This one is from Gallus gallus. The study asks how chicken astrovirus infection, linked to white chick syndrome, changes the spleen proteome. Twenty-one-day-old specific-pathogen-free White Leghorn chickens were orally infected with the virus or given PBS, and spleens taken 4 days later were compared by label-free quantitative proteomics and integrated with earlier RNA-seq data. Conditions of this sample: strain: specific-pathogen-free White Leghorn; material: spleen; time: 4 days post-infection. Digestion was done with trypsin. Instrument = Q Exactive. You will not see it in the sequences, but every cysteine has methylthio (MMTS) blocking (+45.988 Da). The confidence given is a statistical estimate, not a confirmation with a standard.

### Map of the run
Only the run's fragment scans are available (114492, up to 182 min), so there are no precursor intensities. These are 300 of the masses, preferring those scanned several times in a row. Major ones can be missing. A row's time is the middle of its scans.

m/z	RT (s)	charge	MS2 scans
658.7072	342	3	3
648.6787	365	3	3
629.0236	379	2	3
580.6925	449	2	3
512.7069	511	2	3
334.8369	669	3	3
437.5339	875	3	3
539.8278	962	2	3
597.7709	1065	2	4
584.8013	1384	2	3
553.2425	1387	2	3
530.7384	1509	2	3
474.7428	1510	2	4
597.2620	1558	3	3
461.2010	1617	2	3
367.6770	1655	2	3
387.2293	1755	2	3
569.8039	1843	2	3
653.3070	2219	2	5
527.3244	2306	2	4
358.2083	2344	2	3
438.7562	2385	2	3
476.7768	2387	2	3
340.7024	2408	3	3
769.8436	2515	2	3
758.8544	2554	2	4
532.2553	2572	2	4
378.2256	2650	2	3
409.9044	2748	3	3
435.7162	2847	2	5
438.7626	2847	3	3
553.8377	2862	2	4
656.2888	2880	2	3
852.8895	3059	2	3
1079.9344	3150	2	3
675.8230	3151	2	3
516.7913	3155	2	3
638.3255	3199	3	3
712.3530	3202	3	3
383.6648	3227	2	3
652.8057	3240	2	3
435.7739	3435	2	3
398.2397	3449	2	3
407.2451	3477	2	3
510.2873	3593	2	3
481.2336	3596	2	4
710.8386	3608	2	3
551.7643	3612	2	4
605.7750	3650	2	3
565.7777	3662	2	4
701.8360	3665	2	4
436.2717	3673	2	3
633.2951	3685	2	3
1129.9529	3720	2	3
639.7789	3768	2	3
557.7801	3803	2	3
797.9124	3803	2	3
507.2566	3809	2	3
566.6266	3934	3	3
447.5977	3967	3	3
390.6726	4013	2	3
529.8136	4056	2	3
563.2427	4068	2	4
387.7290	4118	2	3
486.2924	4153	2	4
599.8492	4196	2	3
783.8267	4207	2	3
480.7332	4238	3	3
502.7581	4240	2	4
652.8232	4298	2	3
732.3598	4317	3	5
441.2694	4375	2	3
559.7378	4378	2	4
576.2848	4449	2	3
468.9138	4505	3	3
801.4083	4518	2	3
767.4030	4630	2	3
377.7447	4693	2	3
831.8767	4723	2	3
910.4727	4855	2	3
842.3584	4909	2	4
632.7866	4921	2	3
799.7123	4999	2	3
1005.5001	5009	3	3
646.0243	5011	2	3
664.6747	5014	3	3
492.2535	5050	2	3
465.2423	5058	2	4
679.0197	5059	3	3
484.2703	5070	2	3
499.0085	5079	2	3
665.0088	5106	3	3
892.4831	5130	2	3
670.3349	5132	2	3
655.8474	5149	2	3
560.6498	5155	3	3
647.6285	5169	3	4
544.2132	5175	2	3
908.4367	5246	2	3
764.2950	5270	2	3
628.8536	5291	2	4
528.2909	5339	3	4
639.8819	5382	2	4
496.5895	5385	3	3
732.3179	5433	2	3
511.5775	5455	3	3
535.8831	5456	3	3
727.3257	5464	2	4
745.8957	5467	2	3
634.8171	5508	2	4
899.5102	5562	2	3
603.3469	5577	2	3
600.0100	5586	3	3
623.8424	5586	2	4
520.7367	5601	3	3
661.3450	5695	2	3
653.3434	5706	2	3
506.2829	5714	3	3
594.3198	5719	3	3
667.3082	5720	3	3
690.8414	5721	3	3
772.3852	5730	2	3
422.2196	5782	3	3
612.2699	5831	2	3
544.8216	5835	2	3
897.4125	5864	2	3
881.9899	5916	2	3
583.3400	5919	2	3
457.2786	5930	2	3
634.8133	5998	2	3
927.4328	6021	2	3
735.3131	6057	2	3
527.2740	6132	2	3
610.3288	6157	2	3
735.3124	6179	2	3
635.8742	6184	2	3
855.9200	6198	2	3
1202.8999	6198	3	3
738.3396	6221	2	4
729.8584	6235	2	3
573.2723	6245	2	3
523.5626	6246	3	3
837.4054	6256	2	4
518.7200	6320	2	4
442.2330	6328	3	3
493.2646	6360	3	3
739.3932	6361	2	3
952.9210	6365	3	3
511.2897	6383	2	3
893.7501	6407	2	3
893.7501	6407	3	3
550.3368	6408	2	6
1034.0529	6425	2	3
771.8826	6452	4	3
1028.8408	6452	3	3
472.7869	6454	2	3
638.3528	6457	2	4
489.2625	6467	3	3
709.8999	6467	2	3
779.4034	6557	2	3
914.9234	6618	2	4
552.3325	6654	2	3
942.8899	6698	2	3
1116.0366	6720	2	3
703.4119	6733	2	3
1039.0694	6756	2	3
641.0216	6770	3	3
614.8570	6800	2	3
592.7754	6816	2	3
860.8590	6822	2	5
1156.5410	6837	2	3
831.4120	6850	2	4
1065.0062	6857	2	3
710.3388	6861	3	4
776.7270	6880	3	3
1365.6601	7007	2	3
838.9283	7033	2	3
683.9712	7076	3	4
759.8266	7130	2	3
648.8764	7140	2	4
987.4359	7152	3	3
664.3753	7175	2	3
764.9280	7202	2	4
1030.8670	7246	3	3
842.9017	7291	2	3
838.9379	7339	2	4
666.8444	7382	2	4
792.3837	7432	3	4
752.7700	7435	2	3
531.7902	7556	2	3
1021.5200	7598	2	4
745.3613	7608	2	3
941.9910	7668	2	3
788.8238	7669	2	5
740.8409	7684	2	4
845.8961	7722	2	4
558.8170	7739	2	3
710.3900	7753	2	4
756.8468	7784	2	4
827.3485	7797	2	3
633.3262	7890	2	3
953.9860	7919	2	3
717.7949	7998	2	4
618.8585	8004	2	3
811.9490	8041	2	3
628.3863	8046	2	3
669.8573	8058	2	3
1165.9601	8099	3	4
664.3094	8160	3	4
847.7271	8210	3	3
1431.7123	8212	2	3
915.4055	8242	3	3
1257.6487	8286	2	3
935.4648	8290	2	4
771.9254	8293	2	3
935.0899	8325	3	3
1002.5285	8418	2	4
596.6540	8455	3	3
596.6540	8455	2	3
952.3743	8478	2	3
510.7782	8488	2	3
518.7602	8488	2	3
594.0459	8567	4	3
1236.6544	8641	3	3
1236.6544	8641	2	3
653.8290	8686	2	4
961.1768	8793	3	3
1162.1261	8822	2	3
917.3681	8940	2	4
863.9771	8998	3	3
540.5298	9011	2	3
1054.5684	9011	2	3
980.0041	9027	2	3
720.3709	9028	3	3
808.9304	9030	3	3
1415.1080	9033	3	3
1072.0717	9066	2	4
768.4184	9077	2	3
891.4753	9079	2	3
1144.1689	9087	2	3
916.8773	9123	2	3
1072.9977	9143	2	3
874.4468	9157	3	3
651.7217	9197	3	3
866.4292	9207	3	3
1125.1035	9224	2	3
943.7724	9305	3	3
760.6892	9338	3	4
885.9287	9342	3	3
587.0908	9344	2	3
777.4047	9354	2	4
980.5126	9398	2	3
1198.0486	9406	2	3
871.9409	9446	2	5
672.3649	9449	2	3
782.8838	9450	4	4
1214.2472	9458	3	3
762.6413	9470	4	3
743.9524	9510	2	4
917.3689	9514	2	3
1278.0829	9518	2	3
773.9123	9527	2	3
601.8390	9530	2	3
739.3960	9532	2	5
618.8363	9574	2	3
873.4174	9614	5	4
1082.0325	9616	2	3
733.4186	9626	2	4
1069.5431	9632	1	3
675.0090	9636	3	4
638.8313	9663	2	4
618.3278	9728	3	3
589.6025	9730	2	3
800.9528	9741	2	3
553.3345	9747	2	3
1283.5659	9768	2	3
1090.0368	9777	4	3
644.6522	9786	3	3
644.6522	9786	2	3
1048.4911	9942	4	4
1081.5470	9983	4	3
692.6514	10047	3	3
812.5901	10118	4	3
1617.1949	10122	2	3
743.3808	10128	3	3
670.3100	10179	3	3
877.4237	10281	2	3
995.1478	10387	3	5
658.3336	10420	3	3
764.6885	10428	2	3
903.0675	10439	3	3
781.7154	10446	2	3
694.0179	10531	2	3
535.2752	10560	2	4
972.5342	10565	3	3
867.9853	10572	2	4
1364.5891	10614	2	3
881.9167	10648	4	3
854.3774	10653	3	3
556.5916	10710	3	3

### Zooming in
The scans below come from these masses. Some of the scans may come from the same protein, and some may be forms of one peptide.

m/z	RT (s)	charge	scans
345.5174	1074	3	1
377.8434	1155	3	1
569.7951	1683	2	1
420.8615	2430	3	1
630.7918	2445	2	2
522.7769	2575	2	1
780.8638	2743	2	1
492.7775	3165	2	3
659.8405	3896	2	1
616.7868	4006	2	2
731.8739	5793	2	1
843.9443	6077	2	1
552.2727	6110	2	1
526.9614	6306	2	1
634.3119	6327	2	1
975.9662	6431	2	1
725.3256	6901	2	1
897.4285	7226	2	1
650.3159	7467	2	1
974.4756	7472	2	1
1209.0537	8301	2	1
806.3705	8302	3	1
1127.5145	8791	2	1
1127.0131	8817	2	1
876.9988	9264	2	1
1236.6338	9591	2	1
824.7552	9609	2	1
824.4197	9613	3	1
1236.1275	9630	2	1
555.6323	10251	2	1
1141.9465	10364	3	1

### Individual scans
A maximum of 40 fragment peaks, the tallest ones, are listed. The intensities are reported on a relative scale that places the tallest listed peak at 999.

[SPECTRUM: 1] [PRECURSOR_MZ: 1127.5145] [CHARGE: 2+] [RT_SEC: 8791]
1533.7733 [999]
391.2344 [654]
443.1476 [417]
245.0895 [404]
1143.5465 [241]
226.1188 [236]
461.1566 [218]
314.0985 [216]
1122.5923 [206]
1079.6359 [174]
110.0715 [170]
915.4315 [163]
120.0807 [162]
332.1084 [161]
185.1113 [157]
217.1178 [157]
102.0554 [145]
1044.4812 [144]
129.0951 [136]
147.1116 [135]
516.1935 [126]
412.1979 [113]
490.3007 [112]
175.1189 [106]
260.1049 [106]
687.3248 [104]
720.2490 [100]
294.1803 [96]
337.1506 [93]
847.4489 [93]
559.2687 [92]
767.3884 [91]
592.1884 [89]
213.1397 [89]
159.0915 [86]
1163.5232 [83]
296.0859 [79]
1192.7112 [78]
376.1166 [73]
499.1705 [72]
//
Peak identities:
y(1) 147.1116
y(2) 294.1803
y(3) 391.2344
y(4) 490.3007
y(7) 847.4489
y(9) 1122.5923
y(12) 1533.7733
y(12)²⁺ 767.3884
b(3) 332.1084
b(4) 461.1566
b(5) 592.1884
b(6) 720.2490
b(3)-H2O 314.0985
b(4)-H2O 443.1476
a(1) 102.0554
int QP 226.1188
int MQ 260.1049
int DEM 376.1166
int PQW 412.1979
int PQWF 559.2687
int PQWFQ 687.3248
imm F 120.0807
imm W 159.0915
Proposed peptide: ESDEMQPQWFQLDEVPFK as its M+1 isotope (prob. 99%)
Protein: Oxidized purine nucleoside triphosphate hydrolase (NUDT1, F7BGT1)

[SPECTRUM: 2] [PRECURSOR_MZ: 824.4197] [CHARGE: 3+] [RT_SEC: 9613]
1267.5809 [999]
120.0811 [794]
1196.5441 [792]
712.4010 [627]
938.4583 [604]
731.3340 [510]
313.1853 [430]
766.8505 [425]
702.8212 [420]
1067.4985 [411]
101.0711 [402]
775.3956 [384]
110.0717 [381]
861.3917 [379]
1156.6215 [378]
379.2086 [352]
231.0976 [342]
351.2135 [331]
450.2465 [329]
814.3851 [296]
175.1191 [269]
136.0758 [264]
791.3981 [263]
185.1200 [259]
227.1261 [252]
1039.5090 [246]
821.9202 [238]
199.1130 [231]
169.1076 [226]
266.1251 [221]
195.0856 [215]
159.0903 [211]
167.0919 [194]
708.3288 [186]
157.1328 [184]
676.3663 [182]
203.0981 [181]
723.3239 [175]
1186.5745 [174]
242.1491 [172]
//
Peak identities:
y(7) 676.3663
y(8) 791.3981
y(9) 938.4583
y(10) 1039.5090
y(11) 1186.5745
b(3) 313.1853
a(2) 157.1328
imm Q 101.0711
imm F 120.0811
Proposed peptide: ALQLPSTGEGLAFFTFDGVSNATK (prob. 90%)
Protein: Heme oxygenase 1 (HMOX1, P14791)
Probable co-eluting peptide: IAGHAEEYGAETLER/2 at m/z 823.40, with y(1) 175.1191, b(3) 242.1491, b(4) 379.2086, b(5) 450.2465, b(7) 708.3288, y(7) 775.3956, y(9) 1067.4985, y(10) 1196.5441, y(11) 1267.5809

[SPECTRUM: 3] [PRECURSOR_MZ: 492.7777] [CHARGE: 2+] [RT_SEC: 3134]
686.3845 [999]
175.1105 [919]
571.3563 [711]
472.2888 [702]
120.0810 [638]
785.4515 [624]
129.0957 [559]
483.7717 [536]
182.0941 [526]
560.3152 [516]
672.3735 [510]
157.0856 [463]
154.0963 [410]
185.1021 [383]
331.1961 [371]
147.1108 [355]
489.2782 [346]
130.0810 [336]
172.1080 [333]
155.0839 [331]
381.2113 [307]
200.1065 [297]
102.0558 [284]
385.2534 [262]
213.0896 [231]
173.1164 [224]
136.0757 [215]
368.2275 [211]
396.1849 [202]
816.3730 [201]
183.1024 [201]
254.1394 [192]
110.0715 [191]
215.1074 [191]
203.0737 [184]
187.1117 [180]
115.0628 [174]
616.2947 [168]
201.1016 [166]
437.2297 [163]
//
Peak identities: none
Proposed peptide: unassigned

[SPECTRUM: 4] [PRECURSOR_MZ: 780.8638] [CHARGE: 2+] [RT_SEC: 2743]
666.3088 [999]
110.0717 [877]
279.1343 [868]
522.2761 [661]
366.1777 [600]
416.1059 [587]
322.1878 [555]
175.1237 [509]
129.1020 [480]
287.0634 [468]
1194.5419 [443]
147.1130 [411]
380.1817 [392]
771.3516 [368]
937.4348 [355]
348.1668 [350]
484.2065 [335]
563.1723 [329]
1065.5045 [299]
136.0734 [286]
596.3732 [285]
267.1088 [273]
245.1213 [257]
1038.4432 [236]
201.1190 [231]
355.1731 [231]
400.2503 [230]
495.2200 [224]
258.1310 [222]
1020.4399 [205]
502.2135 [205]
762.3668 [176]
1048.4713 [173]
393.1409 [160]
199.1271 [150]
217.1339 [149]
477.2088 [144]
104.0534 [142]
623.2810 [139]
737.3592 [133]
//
Peak identities:
y(1) 147.1130
y(4) 522.2761
y(6) 737.3592
y(8) 937.4348
y(9) 1065.5045
y(10) 1194.5419
y(11)²⁺ 666.3088
b(3) 366.1777
b(4) 495.2200
b(5) 623.2810
b(9) 1038.4432
y(1)-H2O 129.1020
y(9)-NH3 1048.4713
b(3)-H2O 348.1668
b(4)-H2O 477.2088
b(9)-H2O 1020.4399
precursor-H2O²⁺ 771.3516
int HE 267.1088
imm M 104.0534
imm H 110.0717
Proposed peptide: EVHEQAENTPFMK as its M+1 isotope (prob. 99%)
Protein: Heme oxygenase 1 (HMOX1, P14791)

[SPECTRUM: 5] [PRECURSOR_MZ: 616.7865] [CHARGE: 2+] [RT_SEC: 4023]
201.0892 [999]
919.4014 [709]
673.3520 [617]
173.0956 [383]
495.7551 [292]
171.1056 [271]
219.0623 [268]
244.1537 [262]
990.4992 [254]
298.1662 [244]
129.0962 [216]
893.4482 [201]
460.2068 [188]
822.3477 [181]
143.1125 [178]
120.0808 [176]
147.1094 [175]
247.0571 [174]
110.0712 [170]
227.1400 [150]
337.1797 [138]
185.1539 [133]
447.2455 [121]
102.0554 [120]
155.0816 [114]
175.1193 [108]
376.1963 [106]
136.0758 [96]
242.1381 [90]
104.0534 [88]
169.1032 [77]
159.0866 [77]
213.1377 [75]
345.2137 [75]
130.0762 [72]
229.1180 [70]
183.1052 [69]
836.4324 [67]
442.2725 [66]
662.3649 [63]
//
Peak identities:
y(6) 673.3520
y(6)²⁺ 337.1797
y(7) 822.3477
y(8) 919.4014
y(8)²⁺ 460.2068
b(2) 201.0892
imm E 102.0554
Proposed peptide: AEIPCPEATQK (prob. 90%)
Protein: Heme oxygenase 1 (HMOX1, P14791)
Probable co-eluting peptide: GLAPGSSGYGPLR/2 at m/z 616.32, with y(1) 175.1193, y(6) 662.3649, y(8) 836.4324, y(9) 893.4482, y(10) 990.4992

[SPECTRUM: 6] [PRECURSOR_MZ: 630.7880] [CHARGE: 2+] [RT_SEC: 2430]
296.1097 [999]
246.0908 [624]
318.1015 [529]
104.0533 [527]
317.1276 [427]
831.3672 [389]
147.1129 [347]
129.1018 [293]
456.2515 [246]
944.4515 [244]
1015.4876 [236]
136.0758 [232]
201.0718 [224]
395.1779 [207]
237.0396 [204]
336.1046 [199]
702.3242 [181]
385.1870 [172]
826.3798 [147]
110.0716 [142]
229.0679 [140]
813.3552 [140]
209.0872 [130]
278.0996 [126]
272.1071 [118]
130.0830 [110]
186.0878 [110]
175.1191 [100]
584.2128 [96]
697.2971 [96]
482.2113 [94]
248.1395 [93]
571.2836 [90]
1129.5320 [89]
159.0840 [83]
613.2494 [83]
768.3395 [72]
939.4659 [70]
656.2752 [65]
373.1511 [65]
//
Peak identities:
y(1) 147.1129
y(5) 571.2836
y(6) 702.3242
y(7) 831.3672
y(8) 944.4515
y(9) 1015.4876
y(10) 1129.5320
b(2) 246.0908
b(3) 317.1276
y(1)-H2O 129.1018
y(7)-H2O 813.3552
int NA 186.0878
imm M 104.0533
imm H 110.0716
Proposed peptide: MNALEMDHATK (prob. 99%)
Protein: Heme oxygenase 1 (HMOX1, P14791)

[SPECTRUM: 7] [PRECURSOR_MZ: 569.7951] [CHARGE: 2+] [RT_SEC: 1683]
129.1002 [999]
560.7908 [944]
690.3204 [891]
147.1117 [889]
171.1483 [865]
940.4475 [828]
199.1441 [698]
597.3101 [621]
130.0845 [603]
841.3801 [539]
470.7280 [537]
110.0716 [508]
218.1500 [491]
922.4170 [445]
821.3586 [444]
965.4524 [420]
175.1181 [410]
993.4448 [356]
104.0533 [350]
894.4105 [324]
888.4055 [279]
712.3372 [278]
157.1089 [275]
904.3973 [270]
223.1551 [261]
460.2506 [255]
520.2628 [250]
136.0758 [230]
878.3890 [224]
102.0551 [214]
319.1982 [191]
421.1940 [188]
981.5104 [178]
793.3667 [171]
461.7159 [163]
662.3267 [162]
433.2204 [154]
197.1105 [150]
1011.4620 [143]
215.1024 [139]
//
Peak identities:
y(1) 175.1181
y(4) 460.2506
y(5) 597.3101
y(6) 712.3372
y(7) 841.3801
y(7)²⁺ 421.1940
y(8) 940.4475
y(8)²⁺ 470.7280
y(9)²⁺ 520.2628
b(2) 199.1441
y(1)-H2O 157.1089
a(2) 171.1483
precursor-H2O²⁺ 560.7908
imm E 102.0551
imm H 110.0716
Proposed peptide: VVVEDHGVER (prob. 99%)
Protein: Poly [ADP-ribose] polymerase (PARP4, A0A8V0XGA9)

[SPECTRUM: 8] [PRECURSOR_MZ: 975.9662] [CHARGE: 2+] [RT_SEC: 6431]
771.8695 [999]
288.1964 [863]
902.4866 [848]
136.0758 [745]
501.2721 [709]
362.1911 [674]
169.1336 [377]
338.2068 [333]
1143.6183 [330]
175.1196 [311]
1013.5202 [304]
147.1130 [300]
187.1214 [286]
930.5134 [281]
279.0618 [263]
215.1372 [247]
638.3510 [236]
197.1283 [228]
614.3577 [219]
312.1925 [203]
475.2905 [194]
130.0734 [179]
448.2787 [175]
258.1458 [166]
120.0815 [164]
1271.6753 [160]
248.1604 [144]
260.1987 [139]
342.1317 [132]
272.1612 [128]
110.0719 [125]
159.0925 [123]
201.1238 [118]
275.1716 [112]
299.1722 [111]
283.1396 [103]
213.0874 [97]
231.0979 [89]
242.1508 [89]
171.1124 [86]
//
Peak identities:
y(1) 147.1130
y(2) 248.1604
y(4) 448.2787
y(8) 902.4866
y(10) 1143.6183
y(11) 1271.6753
y(9)-NH3 1013.5202
Proposed peptide: CETEGLQLQPEDLTVTK as its M+1 isotope (prob. 85%)
Protein: Poly [ADP-ribose] polymerase (PARP4, A0A8V0XGA9)

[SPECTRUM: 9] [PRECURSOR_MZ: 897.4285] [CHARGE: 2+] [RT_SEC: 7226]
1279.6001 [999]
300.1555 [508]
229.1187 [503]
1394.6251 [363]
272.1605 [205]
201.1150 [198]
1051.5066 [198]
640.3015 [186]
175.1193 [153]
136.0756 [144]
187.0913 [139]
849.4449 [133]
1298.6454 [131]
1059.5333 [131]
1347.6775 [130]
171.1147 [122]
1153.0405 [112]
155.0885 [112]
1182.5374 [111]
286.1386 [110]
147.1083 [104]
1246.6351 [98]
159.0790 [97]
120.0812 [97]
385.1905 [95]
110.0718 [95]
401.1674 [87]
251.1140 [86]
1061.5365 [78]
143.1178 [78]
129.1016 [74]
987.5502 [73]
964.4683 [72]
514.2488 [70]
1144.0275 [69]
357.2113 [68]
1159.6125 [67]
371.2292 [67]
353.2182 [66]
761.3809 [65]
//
Peak identities:
y(1) 175.1193
y(7) 849.4449
y(8) 964.4683
y(9) 1051.5066
y(10) 1182.5374
y(11) 1279.6001
y(11)²⁺ 640.3015
y(12) 1394.6251
b(2) 229.1187
b(3) 300.1555
b(5) 514.2488
a(3) 272.1605
int AV-CO 143.1178
int AV 171.1147
int DAV 286.1386
int DAVD 401.1674
imm F 120.0812
Proposed peptide: IDAVDPMSDEFLGVER as its M+1 isotope (prob. 99%)
Protein: Poly [ADP-ribose] polymerase (PARP4, A0A8V0XGA9)

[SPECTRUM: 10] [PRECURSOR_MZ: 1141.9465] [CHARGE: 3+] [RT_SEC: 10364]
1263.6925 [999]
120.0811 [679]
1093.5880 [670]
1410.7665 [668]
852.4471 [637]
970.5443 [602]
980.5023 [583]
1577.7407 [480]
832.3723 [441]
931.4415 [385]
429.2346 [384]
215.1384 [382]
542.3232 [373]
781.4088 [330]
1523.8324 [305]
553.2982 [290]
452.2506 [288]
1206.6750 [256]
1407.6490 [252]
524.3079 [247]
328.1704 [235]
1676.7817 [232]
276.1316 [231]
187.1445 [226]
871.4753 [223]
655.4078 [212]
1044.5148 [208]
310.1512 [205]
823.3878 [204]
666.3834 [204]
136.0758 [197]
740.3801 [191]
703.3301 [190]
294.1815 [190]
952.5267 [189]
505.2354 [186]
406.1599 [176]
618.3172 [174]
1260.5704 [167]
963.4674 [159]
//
Peak identities:
y(2) 294.1815
y(4) 452.2506
y(5) 553.2982
y(6) 666.3834
y(7) 781.4088
y(8) 852.4471
y(9) 980.5023
y(10) 1093.5880
y(11) 1206.6750
y(12) 1263.6925
y(13) 1410.7665
y(14) 1523.8324
b(2) 215.1384
b(4) 429.2346
b(5) 542.3232
b(6) 655.4078
b(8) 871.4753
b(9) 970.5443
b(5)-H2O 524.3079
b(9)-H2O 952.5267
a(2) 187.1445
int FEE 406.1599
int PETVFE 703.3301
imm F 120.0811
Proposed peptide: TLVDILSEVPETVFEEVLFGILQADLTSAFK (prob. 99%)
Protein: MYB binding protein 1a (MYBBP1A, A0A8V1AM61)

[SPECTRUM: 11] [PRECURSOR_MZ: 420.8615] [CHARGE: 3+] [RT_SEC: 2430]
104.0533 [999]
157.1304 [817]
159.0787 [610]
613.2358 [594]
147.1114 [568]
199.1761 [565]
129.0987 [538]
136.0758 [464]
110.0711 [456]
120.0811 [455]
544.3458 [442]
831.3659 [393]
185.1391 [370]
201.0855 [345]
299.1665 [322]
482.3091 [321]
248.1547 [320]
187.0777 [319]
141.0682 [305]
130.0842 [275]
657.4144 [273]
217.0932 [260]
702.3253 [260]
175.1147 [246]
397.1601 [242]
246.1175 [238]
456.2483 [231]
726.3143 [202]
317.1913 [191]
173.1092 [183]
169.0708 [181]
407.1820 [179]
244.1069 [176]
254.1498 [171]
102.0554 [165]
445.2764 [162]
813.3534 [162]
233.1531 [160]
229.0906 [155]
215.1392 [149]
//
Same neutral mass as scan 6, in a different charge state and at about the same time. Shared peaks include scan 6's y(1), y(6) and y(7).
Peak identities:
y(1) 147.1114
y(4) 456.2483
y(6) 702.3253
y(7) 831.3659
y(1)-NH3 130.0842
y(7)-H2O 813.3534
y(7)-H2O²⁺ 407.1820
imm E 102.0554
imm M 104.0533
imm H 110.0711
Proposed peptide: MNALEMDHATK (prob. 90%)
Protein: Heme oxygenase 1 (HMOX1, P14791)

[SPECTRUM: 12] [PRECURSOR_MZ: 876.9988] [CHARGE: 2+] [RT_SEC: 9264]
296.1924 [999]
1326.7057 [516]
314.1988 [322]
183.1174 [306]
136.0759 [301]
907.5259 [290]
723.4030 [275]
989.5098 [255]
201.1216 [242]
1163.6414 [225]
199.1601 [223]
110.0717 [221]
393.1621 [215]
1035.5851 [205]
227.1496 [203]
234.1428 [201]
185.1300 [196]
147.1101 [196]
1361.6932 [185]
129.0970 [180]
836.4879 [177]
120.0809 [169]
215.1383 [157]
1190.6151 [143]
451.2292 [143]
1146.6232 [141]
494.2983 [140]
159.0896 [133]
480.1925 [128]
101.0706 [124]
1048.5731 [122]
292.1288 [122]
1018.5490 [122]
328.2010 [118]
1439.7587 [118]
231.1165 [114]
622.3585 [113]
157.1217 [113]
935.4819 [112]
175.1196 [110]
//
Peak identities:
y(1) 147.1101
y(2) 234.1428
y(4) 494.2983
y(5) 622.3585
y(6) 723.4030
y(7) 836.4879
y(8) 907.5259
y(9) 1035.5851
y(10) 1163.6414
y(11) 1326.7057
b(2) 201.1216
y(9)-NH3 1018.5490
y(10)-NH3 1146.6232
int AL 185.1300
int TL 215.1383
int YQ 292.1288
imm Q 101.0706
imm F 120.0809
imm Y 136.0759
Proposed peptide: VTLIYQQALTQFLSK (prob. 99%)
Protein: MYB binding protein 1a (MYBBP1A, A0A8V1AM61)

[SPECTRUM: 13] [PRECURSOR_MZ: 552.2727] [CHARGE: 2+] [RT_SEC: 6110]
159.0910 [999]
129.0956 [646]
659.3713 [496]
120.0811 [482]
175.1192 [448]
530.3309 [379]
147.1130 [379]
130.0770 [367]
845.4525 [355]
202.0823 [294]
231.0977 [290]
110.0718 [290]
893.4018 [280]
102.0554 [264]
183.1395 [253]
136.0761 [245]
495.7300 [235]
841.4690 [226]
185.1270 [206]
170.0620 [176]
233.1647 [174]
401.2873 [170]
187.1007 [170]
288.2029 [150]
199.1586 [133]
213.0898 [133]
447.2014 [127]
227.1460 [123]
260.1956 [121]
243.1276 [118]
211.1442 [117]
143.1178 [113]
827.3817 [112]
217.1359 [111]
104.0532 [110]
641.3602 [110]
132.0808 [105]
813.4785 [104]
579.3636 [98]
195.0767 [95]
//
Peak identities:
y(1) 175.1192
y(2) 288.2029
y(3) 401.2873
y(4) 530.3309
y(5) 659.3713
y(6) 845.4525
y(5)-H2O 641.3602
a(1) 102.0554
a(2) 231.0977
imm W 159.0910
Proposed peptide: EEWEELIR (prob. 98%)
Protein: MYB binding protein 1a (MYBBP1A, A0A8V1AM61)

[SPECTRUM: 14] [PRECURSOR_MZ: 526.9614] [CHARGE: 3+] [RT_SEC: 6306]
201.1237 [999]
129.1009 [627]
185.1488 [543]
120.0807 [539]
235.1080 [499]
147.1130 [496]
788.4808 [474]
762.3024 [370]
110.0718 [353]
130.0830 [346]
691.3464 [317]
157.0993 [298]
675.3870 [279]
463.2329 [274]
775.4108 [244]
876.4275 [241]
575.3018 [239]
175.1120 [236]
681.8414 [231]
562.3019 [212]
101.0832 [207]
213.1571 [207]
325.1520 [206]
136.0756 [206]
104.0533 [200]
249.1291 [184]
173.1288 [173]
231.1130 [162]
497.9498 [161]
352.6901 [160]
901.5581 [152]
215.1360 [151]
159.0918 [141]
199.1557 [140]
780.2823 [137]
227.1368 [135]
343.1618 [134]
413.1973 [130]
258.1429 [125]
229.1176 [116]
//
Peak identities:
y(1) 147.1130
y(4) 463.2329
y(5) 562.3019
y(6) 675.3870
y(7) 788.4808
y(8) 901.5581
y(13)³⁺ 497.9498
y(1)-H2O 129.1009
y(2)-NH3 258.1429
a(2) 157.0993
imm M 104.0533
imm H 110.0718
Proposed peptide: SPENLHLLLVGMQK (prob. 90%)
Protein: MYB binding protein 1a (MYBBP1A, A0A8V1AM61)

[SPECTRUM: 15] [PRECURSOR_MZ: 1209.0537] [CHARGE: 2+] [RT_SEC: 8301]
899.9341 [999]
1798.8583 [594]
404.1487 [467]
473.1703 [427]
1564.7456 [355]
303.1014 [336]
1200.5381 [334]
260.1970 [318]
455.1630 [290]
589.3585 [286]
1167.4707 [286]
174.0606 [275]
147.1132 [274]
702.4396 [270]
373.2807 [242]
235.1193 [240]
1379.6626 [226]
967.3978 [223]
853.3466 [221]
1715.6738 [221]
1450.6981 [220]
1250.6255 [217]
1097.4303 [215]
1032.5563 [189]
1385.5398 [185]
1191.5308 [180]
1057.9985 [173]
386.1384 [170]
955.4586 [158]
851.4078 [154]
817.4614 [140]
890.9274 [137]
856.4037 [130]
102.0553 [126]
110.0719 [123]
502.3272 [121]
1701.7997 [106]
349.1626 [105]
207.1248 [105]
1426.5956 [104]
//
Peak identities:
y(1) 147.1132
y(2) 260.1970
y(3) 373.2807
y(4) 502.3272
y(5) 589.3585
y(6) 702.4396
y(7) 817.4614
y(9) 1032.5563
y(11) 1250.6255
y(12) 1379.6626
y(13) 1450.6981
y(14) 1564.7456
y(15) 1701.7997
y(15)²⁺ 851.4078
y(16) 1798.8583
y(16)²⁺ 899.9341
y(19)²⁺ 1057.9985
b(1) 174.0606
b(2) 303.1014
b(3) 404.1487
b(7) 853.3466
b(8) 967.3978
b(10) 1167.4707
b(12) 1385.5398
b(15) 1715.6738
y(16)-H2O²⁺ 890.9274
y(17)-NH3²⁺ 955.4586
b(3)-H2O 386.1384
b(4)-H2O 473.1703
precursor-NH3²⁺ 1200.5381
int PH-CO 207.1248
int PH 235.1193
int PHN 349.1626
imm E 102.0553
imm H 110.0719
Proposed peptide: [Acetyl]-METSQPHNAESMSQDLSELLK (prob. 99%)
Protein: Heme oxygenase 1 (HMOX1, P14791)

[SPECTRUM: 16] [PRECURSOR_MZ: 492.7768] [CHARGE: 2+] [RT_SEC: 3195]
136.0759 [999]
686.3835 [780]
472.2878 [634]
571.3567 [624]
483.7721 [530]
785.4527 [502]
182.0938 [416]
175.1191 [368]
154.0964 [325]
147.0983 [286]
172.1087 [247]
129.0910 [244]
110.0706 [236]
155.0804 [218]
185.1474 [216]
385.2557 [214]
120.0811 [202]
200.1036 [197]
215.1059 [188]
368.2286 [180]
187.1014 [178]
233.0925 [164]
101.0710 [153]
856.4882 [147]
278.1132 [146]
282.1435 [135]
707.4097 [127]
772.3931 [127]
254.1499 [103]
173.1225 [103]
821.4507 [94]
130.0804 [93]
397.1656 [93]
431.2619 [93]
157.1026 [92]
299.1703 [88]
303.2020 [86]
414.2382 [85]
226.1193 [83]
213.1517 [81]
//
Peak identities: none
Proposed peptide: not identified

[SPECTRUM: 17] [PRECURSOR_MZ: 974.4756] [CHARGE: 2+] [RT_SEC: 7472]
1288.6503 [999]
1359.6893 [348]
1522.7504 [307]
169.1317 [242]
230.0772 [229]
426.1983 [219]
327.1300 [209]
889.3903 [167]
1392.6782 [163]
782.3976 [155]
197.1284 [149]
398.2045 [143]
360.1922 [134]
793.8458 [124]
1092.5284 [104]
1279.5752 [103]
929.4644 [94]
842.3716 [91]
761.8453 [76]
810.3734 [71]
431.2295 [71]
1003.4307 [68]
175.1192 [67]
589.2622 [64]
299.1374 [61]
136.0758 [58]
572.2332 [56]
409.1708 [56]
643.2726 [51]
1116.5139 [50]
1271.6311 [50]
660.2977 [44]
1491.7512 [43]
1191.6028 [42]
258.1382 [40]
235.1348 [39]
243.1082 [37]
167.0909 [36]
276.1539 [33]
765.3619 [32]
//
Peak identities:
y(1) 175.1192
y(6) 782.3976
y(7) 929.4644
y(8) 1092.5284
y(9) 1191.6028
y(10) 1288.6503
y(11) 1359.6893
y(12) 1522.7504
b(2) 230.0772
b(3) 327.1300
b(4) 426.1983
b(5) 589.2622
b(6) 660.2977
y(10)-NH3 1271.6311
b(4)-NH3 409.1708
b(5)-NH3 572.2332
b(6)-NH3 643.2726
a(3) 299.1374
a(4) 398.2045
int PV-CO 169.1317
int PV 197.1284
int PVY 360.1922
int PVYA 431.2295
imm Y 136.0758
Proposed peptide: DNPVYAPVYFPMELHR (prob. 99%)
Protein: Heme oxygenase 1 (HMOX1, P14791)

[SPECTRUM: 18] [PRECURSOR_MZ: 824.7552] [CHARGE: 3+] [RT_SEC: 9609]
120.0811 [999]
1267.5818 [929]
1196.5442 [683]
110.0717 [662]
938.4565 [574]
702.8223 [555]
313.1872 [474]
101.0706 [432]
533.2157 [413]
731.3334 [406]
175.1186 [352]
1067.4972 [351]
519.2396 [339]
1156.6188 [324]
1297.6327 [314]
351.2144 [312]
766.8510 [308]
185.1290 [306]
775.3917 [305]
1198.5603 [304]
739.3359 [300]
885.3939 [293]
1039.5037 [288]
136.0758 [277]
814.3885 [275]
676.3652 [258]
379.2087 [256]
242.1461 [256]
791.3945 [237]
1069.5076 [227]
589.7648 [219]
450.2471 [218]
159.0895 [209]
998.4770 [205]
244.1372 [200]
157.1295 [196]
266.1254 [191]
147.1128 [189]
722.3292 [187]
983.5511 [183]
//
Peak identities:
y(1) 147.1128
y(7) 676.3652
y(8) 791.3945
y(9) 938.4565
y(10) 1039.5037
b(2) 185.1290
b(3) 313.1872
imm Q 101.0706
imm F 120.0811
Proposed peptide: ALQLPSTGEGLAFFTFDGVSNATK as its M+1 isotope (prob. 90%)
Protein: Heme oxygenase 1 (HMOX1, P14791)

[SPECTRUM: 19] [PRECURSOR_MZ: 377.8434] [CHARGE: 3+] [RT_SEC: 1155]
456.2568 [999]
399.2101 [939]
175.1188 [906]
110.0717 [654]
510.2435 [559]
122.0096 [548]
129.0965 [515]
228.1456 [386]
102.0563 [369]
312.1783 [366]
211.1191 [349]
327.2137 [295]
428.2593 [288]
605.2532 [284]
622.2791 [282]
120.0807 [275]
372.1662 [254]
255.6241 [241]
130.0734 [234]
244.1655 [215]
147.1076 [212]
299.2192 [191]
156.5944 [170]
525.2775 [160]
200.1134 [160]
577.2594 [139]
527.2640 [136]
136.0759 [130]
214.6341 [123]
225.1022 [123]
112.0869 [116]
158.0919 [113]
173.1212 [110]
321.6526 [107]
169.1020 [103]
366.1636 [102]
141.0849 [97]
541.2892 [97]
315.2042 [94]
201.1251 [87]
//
Peak identities:
y(1) 175.1188
y(2) 312.1783
y(2)²⁺ 156.5944
y(3) 399.2101
y(4) 527.2640
b(2) 228.1456
b(3) 327.2137
b(4) 456.2568
b(5) 605.2532
y(1)-NH3 158.0919
y(4)-NH3 510.2435
y(4)-NH3²⁺ 255.6241
b(2)-NH3 211.1191
a(3) 299.2192
a(4) 428.2593
a(5) 577.2594
precursor-NH3³⁺ 372.1662
imm E 102.0563
imm H 110.0717
imm R-NH3 112.0869
Proposed peptide: ARVECQSHR (prob. 99%)
Protein: Proteasome subunit alpha type-7 (PSMA7, O13268)

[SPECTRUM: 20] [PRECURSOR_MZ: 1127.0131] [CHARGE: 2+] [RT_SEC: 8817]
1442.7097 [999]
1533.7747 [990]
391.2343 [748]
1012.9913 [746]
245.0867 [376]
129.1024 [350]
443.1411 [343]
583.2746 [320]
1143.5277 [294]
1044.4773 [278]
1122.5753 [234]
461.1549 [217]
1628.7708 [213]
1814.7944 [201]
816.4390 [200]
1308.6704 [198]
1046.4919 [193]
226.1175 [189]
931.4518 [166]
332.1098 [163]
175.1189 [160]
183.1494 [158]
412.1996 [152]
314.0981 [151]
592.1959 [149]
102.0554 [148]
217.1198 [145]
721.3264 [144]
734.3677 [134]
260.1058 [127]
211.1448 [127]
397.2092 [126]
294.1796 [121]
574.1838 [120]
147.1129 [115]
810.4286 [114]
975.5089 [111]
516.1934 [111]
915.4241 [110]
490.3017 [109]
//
Peak identities:
y(1) 147.1129
y(2) 294.1796
y(3) 391.2343
y(4) 490.3017
y(6) 734.3677
y(8) 975.5089
y(9) 1122.5753
y(10) 1308.6704
y(12) 1533.7747
b(3) 332.1098
b(4) 461.1549
b(5) 592.1959
y(1)-H2O 129.1024
b(3)-H2O 314.0981
b(4)-H2O 443.1411
b(5)-H2O 574.1838
a(1) 102.0554
int QP 226.1175
int MQ 260.1058
int PQW 412.1996
Proposed peptide: ESDEMQPQWFQLDEVPFK (prob. 99%)
Protein: Oxidized purine nucleoside triphosphate hydrolase (NUDT1, F7BGT1)

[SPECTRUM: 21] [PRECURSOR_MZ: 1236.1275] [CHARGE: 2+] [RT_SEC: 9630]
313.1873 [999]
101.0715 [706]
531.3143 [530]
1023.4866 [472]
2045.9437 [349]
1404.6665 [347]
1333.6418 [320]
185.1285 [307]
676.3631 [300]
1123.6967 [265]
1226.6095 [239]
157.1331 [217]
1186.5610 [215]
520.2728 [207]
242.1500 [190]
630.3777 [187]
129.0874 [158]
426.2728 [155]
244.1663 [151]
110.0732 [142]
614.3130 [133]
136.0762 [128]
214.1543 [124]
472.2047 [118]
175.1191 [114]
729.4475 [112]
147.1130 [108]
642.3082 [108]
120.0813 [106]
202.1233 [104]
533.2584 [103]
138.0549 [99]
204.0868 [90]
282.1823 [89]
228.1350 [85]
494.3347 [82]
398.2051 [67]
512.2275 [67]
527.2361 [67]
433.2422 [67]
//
The same neutral mass as scan 2, in a different charge state and at about the same time. Shared peaks include that scan's b(3), y(7) and y(11).
Peak identities:
y(1) 147.1130
y(4) 433.2422
y(5) 520.2728
y(7) 676.3631
y(11) 1186.5610
y(12) 1333.6418
y(13) 1404.6665
y(20)²⁺ 1023.4866
b(2) 185.1285
b(3) 313.1873
b(4) 426.2728
a(2) 157.1331
int LQ-CO 214.1543
int LQ 242.1500
int PSTGE 472.2047
imm Q 101.0715
imm F 120.0813
Proposed peptide: ALQLPSTGEGLAFFTFDGVSNATK (prob. 90%)
Protein: Heme oxygenase 1 (HMOX1, P14791)

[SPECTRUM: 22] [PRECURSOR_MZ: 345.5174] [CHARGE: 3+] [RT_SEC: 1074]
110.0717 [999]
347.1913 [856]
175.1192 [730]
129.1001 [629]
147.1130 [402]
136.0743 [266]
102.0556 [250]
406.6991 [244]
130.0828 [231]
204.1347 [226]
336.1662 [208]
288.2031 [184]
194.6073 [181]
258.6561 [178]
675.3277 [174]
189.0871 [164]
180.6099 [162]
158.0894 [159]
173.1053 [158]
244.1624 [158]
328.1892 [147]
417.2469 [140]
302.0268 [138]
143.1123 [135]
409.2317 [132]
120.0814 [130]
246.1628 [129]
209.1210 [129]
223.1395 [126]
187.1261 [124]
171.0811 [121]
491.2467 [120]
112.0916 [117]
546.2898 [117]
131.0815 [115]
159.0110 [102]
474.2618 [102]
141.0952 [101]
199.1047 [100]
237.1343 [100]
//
Peak identities:
y(1) 147.1130
y(2) 204.1347
y(5) 491.2467
b(3)²⁺ 194.6073
imm H 110.0717
Proposed peptide: HIHGVTADGK (prob. 90%)
Protein: MYB binding protein 1a (MYBBP1A, A0A8V1AM61)

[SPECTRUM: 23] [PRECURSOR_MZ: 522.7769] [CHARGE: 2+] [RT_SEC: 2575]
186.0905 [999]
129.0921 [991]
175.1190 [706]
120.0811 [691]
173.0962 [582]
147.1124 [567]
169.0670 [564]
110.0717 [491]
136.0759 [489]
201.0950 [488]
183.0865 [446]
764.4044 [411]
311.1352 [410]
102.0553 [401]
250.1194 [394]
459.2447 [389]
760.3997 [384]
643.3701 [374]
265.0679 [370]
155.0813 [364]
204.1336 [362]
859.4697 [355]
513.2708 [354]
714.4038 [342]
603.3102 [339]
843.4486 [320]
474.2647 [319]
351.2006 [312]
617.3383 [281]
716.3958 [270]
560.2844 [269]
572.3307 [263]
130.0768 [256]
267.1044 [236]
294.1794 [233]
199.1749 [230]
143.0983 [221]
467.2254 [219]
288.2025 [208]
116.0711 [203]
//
Peak identities:
y(1) 147.1124
y(2) 294.1794
y(4) 560.2844
y(6) 760.3997
y(7) 859.4697
b(2) 186.0905
int SLHE 467.2254
imm E 102.0553
imm H 110.0717
imm F 120.0811
Proposed peptide: GQVSLHEFK (prob. 99%)
Protein: Heme oxygenase 1 (HMOX1, P14791)
Probable co-eluting peptide: EAEAAIFHR/2 at m/z 522.26, with y(1) 175.1190, y(3) 459.2447, y(4) 572.3307, y(5) 643.3701, y(6) 714.4038, y(7) 843.4486

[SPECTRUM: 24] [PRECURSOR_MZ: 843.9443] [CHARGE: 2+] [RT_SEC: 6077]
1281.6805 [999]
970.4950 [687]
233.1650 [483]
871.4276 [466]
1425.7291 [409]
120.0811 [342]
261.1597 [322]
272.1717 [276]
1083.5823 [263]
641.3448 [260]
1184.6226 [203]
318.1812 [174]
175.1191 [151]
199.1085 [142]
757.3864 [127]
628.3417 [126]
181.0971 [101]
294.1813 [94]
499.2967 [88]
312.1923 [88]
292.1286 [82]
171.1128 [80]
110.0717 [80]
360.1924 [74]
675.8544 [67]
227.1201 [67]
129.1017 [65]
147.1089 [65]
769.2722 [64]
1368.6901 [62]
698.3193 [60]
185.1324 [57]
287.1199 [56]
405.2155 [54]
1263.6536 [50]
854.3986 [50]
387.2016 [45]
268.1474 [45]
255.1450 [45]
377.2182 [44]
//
Peak identities:
y(1) 175.1191
y(2) 272.1717
y(4) 499.2967
y(5) 628.3417
y(6) 757.3864
y(7) 871.4276
y(8) 970.4950
y(9) 1083.5823
y(10) 1184.6226
y(11) 1281.6805
y(11)²⁺ 641.3448
y(13) 1425.7291
b(2) 261.1597
b(3) 318.1812
b(4) 405.2155
y(2)-NH3 255.1450
y(7)-NH3 854.3986
y(12)-H2O²⁺ 675.8544
b(4)-H2O 387.2016
a(2) 233.1650
a(4) 377.2182
int PT-CO 171.1128
int PT-H2O 181.0971
int PT 199.1085
int FGS 292.1286
int PTI-H2O 294.1813
int PTI 312.1923
imm F 120.0811
Proposed peptide: LFGSPTIVNEENIPR as its M+1 isotope (prob. 99%)
Protein: MYB binding protein 1a (MYBBP1A, A0A8V1AM61)

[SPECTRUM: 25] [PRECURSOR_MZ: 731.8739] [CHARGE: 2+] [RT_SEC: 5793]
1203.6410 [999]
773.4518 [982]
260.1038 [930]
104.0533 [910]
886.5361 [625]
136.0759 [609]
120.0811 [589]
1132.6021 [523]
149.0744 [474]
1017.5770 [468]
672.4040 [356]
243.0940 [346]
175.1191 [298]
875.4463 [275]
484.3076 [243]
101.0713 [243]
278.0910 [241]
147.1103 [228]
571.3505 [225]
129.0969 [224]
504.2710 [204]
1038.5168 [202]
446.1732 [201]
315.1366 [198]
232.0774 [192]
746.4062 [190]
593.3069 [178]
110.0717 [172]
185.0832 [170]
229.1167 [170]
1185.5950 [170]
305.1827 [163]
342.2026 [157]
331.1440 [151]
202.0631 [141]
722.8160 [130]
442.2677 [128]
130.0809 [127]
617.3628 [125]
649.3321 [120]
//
Peak identities:
y(1) 175.1191
y(5) 571.3505
y(6) 672.4040
y(7) 773.4518
y(8) 886.5361
y(9) 1017.5770
y(10) 1132.6021
y(11) 1203.6410
b(2) 260.1038
b(3) 331.1440
b(4) 446.1732
imm Q 101.0713
imm M 104.0533
Proposed peptide: MQADMLTTSPLVR (prob. 99%)
Protein: Heme oxygenase 1 (HMOX1, P14791)
Probable co-eluting peptide: QCFYEEIAQGTK/2 at m/z 731.82, with y(3) 305.1827, y(6) 617.3628, y(7) 746.4062, y(8) 875.4463, y(9) 1038.5168

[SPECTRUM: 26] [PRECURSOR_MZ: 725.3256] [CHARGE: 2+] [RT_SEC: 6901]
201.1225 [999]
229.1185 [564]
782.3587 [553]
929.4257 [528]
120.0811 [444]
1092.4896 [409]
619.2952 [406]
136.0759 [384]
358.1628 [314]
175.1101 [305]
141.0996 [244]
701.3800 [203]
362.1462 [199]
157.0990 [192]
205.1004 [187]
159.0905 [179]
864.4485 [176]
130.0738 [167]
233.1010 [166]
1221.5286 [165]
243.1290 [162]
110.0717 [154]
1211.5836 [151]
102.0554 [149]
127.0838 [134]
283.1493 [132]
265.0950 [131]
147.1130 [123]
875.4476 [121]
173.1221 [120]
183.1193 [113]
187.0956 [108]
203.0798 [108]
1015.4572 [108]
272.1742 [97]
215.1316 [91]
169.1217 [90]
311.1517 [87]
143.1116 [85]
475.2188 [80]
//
Peak identities:
y(5) 619.2952
y(6) 782.3587
y(7) 929.4257
y(8) 1092.4896
y(9) 1221.5286
b(2) 229.1185
b(3) 358.1628
a(2) 201.1225
imm E 102.0554
imm F 120.0811
imm Y 136.0759
imm W 159.0905
Proposed peptide: DLEYFYGSNWR (prob. 99%)
Protein: Heme oxygenase 1 (HMOX1, P14791)

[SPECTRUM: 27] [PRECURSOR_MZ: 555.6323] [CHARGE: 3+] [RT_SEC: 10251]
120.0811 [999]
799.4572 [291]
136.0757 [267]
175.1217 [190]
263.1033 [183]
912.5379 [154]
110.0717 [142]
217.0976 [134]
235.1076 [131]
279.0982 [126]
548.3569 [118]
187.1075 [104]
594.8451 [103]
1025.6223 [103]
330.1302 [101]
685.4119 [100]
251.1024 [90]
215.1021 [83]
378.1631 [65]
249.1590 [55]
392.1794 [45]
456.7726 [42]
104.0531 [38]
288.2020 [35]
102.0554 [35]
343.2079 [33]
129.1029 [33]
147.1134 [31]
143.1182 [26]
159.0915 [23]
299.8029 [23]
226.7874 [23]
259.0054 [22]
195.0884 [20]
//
Peak identities:
y(2) 288.2020
y(4) 548.3569
y(5) 685.4119
y(5)²⁺ 343.2079
y(6) 799.4572
y(7) 912.5379
y(7)²⁺ 456.7726
y(8) 1025.6223
y(9)²⁺ 594.8451
b(2) 263.1033
a(2) 235.1076
int DV-CO 187.1075
int DV 215.1021
int DY-CO 251.1024
int DY 279.0982
int DVD 330.1302
int VDY 378.1631
int DYL 392.1794
imm H 110.0717
imm F 120.0811
imm Y 136.0757
Proposed peptide: FDVDYLINHFLIR (prob. 99%)
Protein: Poly [ADP-ribose] polymerase (PARP4, A0A8V0XGA9)

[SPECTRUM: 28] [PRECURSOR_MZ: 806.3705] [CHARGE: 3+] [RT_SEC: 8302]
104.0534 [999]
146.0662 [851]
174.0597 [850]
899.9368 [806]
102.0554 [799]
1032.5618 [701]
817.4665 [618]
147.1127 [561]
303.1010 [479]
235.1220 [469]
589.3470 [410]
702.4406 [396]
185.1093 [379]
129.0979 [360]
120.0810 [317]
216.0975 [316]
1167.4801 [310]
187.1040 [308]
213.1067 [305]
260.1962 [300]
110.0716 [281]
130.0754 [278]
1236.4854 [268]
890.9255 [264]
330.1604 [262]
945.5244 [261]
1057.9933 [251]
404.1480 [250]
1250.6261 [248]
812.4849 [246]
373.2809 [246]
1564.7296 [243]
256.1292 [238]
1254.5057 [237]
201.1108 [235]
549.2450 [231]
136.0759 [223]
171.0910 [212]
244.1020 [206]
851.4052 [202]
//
Same neutral mass as scan 15, in a different charge state and at about the same time. Shared peaks include that scan's y(5), y(6), y(7), y(9), y(11), y(15)²⁺, y(16)²⁺ and y(19)²⁺.
Peak identities:
y(1) 147.1127
y(2) 260.1962
y(3) 373.2809
y(5) 589.3470
y(6) 702.4406
y(7) 817.4665
y(8) 945.5244
y(9) 1032.5618
y(11) 1250.6261
y(15)²⁺ 851.4052
y(16)²⁺ 899.9368
y(19)²⁺ 1057.9933
b(1) 174.0597
b(2) 303.1010
b(3) 404.1480
b(10) 1167.4801
b(11) 1254.5057
y(16)-H2O²⁺ 890.9255
b(11)-H2O 1236.4854
a(1) 146.0662
int SQ 216.0975
int PHNAE 549.2450
imm E 102.0554
imm M 104.0534
imm H 110.0716
Proposed peptide: [Acetyl]-METSQPHNAESMSQDLSELLK (prob. 99%)
Protein: Heme oxygenase 1 (HMOX1, P14791)

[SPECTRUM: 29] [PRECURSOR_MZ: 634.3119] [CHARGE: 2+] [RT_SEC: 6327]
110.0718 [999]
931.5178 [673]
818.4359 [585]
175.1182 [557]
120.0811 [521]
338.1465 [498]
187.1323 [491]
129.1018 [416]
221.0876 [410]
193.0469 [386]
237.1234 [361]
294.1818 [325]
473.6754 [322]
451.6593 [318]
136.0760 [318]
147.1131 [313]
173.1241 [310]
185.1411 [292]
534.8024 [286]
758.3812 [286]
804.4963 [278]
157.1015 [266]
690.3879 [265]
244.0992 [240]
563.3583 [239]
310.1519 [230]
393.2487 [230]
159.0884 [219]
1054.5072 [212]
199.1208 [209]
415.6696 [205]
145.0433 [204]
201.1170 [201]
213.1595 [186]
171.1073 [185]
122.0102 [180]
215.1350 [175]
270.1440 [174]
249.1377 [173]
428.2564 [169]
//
Peak identities:
y(1) 147.1131
y(2) 294.1818
y(3) 393.2487
y(5) 563.3583
y(7) 804.4963
y(1)-H2O 129.1018
a(1) 122.0102
a(2) 193.0469
imm F 120.0811
Proposed peptide: CANELQGIVFK (prob. 99%)
Protein: Poly [ADP-ribose] polymerase (PARP4, A0A8V0XGA9)

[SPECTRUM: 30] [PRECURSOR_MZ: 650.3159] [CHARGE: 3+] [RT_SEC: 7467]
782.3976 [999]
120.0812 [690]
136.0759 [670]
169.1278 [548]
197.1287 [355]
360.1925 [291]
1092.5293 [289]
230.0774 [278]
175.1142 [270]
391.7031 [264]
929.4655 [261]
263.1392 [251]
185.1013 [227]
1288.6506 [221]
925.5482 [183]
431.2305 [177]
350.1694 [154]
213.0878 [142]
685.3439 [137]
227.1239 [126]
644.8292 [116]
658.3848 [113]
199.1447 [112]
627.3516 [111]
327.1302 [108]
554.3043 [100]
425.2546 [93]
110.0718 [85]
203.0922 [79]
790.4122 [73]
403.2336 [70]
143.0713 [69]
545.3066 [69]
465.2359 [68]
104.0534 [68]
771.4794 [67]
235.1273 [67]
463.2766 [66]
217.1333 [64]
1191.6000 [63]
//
Peak identities:
y(4) 554.3043
y(5) 685.3439
y(6) 782.3976
y(6)²⁺ 391.7031
y(7) 929.4655
y(7)²⁺ 465.2359
y(8) 1092.5293
y(9) 1191.6000
y(10) 1288.6506
y(10)²⁺ 644.8292
b(2) 230.0774
b(3) 327.1302
int PV 197.1287
int VY 263.1392
int PVY 360.1925
int PVYA 431.2305
int PVYAPV 627.3516
imm M 104.0534
imm H 110.0718
imm F 120.0812
imm Y 136.0759
Proposed peptide: DNPVYAPVYFPMELHR as its M+1 isotope (prob. 90%)
Protein: Heme oxygenase 1 (HMOX1, P14791)

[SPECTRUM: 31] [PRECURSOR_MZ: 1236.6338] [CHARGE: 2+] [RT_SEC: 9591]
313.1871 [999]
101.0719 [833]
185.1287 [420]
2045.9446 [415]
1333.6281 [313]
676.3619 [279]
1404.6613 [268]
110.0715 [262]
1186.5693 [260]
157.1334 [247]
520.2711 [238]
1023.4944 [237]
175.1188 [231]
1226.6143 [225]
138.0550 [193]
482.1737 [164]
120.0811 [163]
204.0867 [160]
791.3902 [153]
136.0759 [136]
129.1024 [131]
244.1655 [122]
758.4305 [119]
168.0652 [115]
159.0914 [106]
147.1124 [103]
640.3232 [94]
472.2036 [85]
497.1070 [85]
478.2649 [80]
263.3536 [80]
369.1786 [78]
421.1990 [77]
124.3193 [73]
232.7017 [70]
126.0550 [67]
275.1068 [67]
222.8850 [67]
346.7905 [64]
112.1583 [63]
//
Peak identities:
y(1) 147.1124
y(5) 520.2711
y(7) 676.3619
y(8) 791.3902
y(11) 1186.5693
y(12) 1333.6281
y(13) 1404.6613
y(20) 2045.9446
y(20)²⁺ 1023.4944
b(2) 185.1287
b(3) 313.1871
y(1)-H2O 129.1024
a(2) 157.1334
int PSTGE 472.2036
imm Q 101.0719
imm F 120.0811
Proposed peptide: ALQLPSTGEGLAFFTFDGVSNATK as its M+1 isotope (prob. 90%)
Protein: Heme oxygenase 1 (HMOX1, P14791)

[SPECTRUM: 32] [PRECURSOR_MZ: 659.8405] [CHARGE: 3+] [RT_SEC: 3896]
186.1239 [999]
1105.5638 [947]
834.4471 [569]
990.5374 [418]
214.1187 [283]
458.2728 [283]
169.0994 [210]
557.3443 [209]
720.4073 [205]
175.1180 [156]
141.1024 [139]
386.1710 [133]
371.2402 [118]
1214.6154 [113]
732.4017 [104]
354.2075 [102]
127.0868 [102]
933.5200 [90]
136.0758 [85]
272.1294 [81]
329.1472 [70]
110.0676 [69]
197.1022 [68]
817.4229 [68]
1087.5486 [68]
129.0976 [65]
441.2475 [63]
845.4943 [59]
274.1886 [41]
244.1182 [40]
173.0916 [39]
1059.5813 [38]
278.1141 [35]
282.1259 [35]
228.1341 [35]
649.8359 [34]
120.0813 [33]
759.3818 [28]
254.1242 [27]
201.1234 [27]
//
Peak identities: none
Proposed peptide: none found

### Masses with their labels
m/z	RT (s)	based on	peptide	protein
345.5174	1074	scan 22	HIHGVTADGK	MYBBP1A
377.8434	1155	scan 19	ARVECQSHR	PSMA7
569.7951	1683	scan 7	VVVEDHGVER	PARP4
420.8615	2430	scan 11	MNALEMDHATK	HMOX1
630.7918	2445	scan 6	MNALEMDHATK	HMOX1
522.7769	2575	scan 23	GQVSLHEFK	HMOX1
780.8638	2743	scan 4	EVHEQAENTPFMK as its M+1 isotope	HMOX1
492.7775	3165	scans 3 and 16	unassigned	-
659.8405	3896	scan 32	unassigned	-
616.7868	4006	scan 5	AEIPCPEATQK	HMOX1
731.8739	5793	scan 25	MQADMLTTSPLVR	HMOX1
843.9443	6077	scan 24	LFGSPTIVNEENIPR as its M+1 isotope	MYBBP1A
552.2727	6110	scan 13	EEWEELIR	MYBBP1A
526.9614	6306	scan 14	SPENLHLLLVGMQK	MYBBP1A
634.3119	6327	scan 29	CANELQGIVFK	PARP4
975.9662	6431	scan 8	CETEGLQLQPEDLTVTK as its M+1 isotope	PARP4
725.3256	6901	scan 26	DLEYFYGSNWR	HMOX1
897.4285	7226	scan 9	IDAVDPMSDEFLGVER as its M+1 isotope	PARP4
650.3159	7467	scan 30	DNPVYAPVYFPMELHR as its M+1 isotope	HMOX1
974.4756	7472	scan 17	DNPVYAPVYFPMELHR	HMOX1
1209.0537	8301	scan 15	[Acetyl]-METSQPHNAESMSQDLSELLK	HMOX1
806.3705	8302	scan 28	[Acetyl]-METSQPHNAESMSQDLSELLK	HMOX1
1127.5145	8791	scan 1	ESDEMQPQWFQLDEVPFK as its M+1 isotope	NUDT1
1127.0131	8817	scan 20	ESDEMQPQWFQLDEVPFK	NUDT1
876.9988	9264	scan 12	VTLIYQQALTQFLSK	MYBBP1A
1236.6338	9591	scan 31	ALQLPSTGEGLAFFTFDGVSNATK as its M+1 isotope	HMOX1
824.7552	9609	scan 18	ALQLPSTGEGLAFFTFDGVSNATK as its M+1 isotope	HMOX1
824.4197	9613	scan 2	ALQLPSTGEGLAFFTFDGVSNATK	HMOX1
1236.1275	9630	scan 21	ALQLPSTGEGLAFFTFDGVSNATK	HMOX1
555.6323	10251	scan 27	FDVDYLINHFLIR	PARP4
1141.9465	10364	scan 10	TLVDILSEVPETVFEEVLFGILQADLTSAFK	MYBBP1A

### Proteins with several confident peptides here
- Scans 2, 4, 5, 6, 11, 15, 17, 18, 21, 23, 25, 26, 28, 30 and 31: 9 peptides of Heme oxygenase 1 (HMOX1, P14791). These scans cover residues 1-21, 26-38, 43-51, 73-88, 95-116, 157-180, 189-199 and 265-277 of its 296 residues.
- Scans 7, 8, 9, 27 and 29: 5 peptides of Poly [ADP-ribose] polymerase (PARP4, A0A8V0XGA9). These scans cover residues 395-410, 471-480, 1268-1284, 1503-1515 and 1544-1554 of its 1614 residues.
- Scans 10, 12, 13, 14, 22 and 24: 6 peptides of MYB binding protein 1a (MYBBP1A, A0A8V1AM61). These scans cover residues 171-215, 228-242, 536-545, 975-989 and 1053-1060 of its 1267 residues.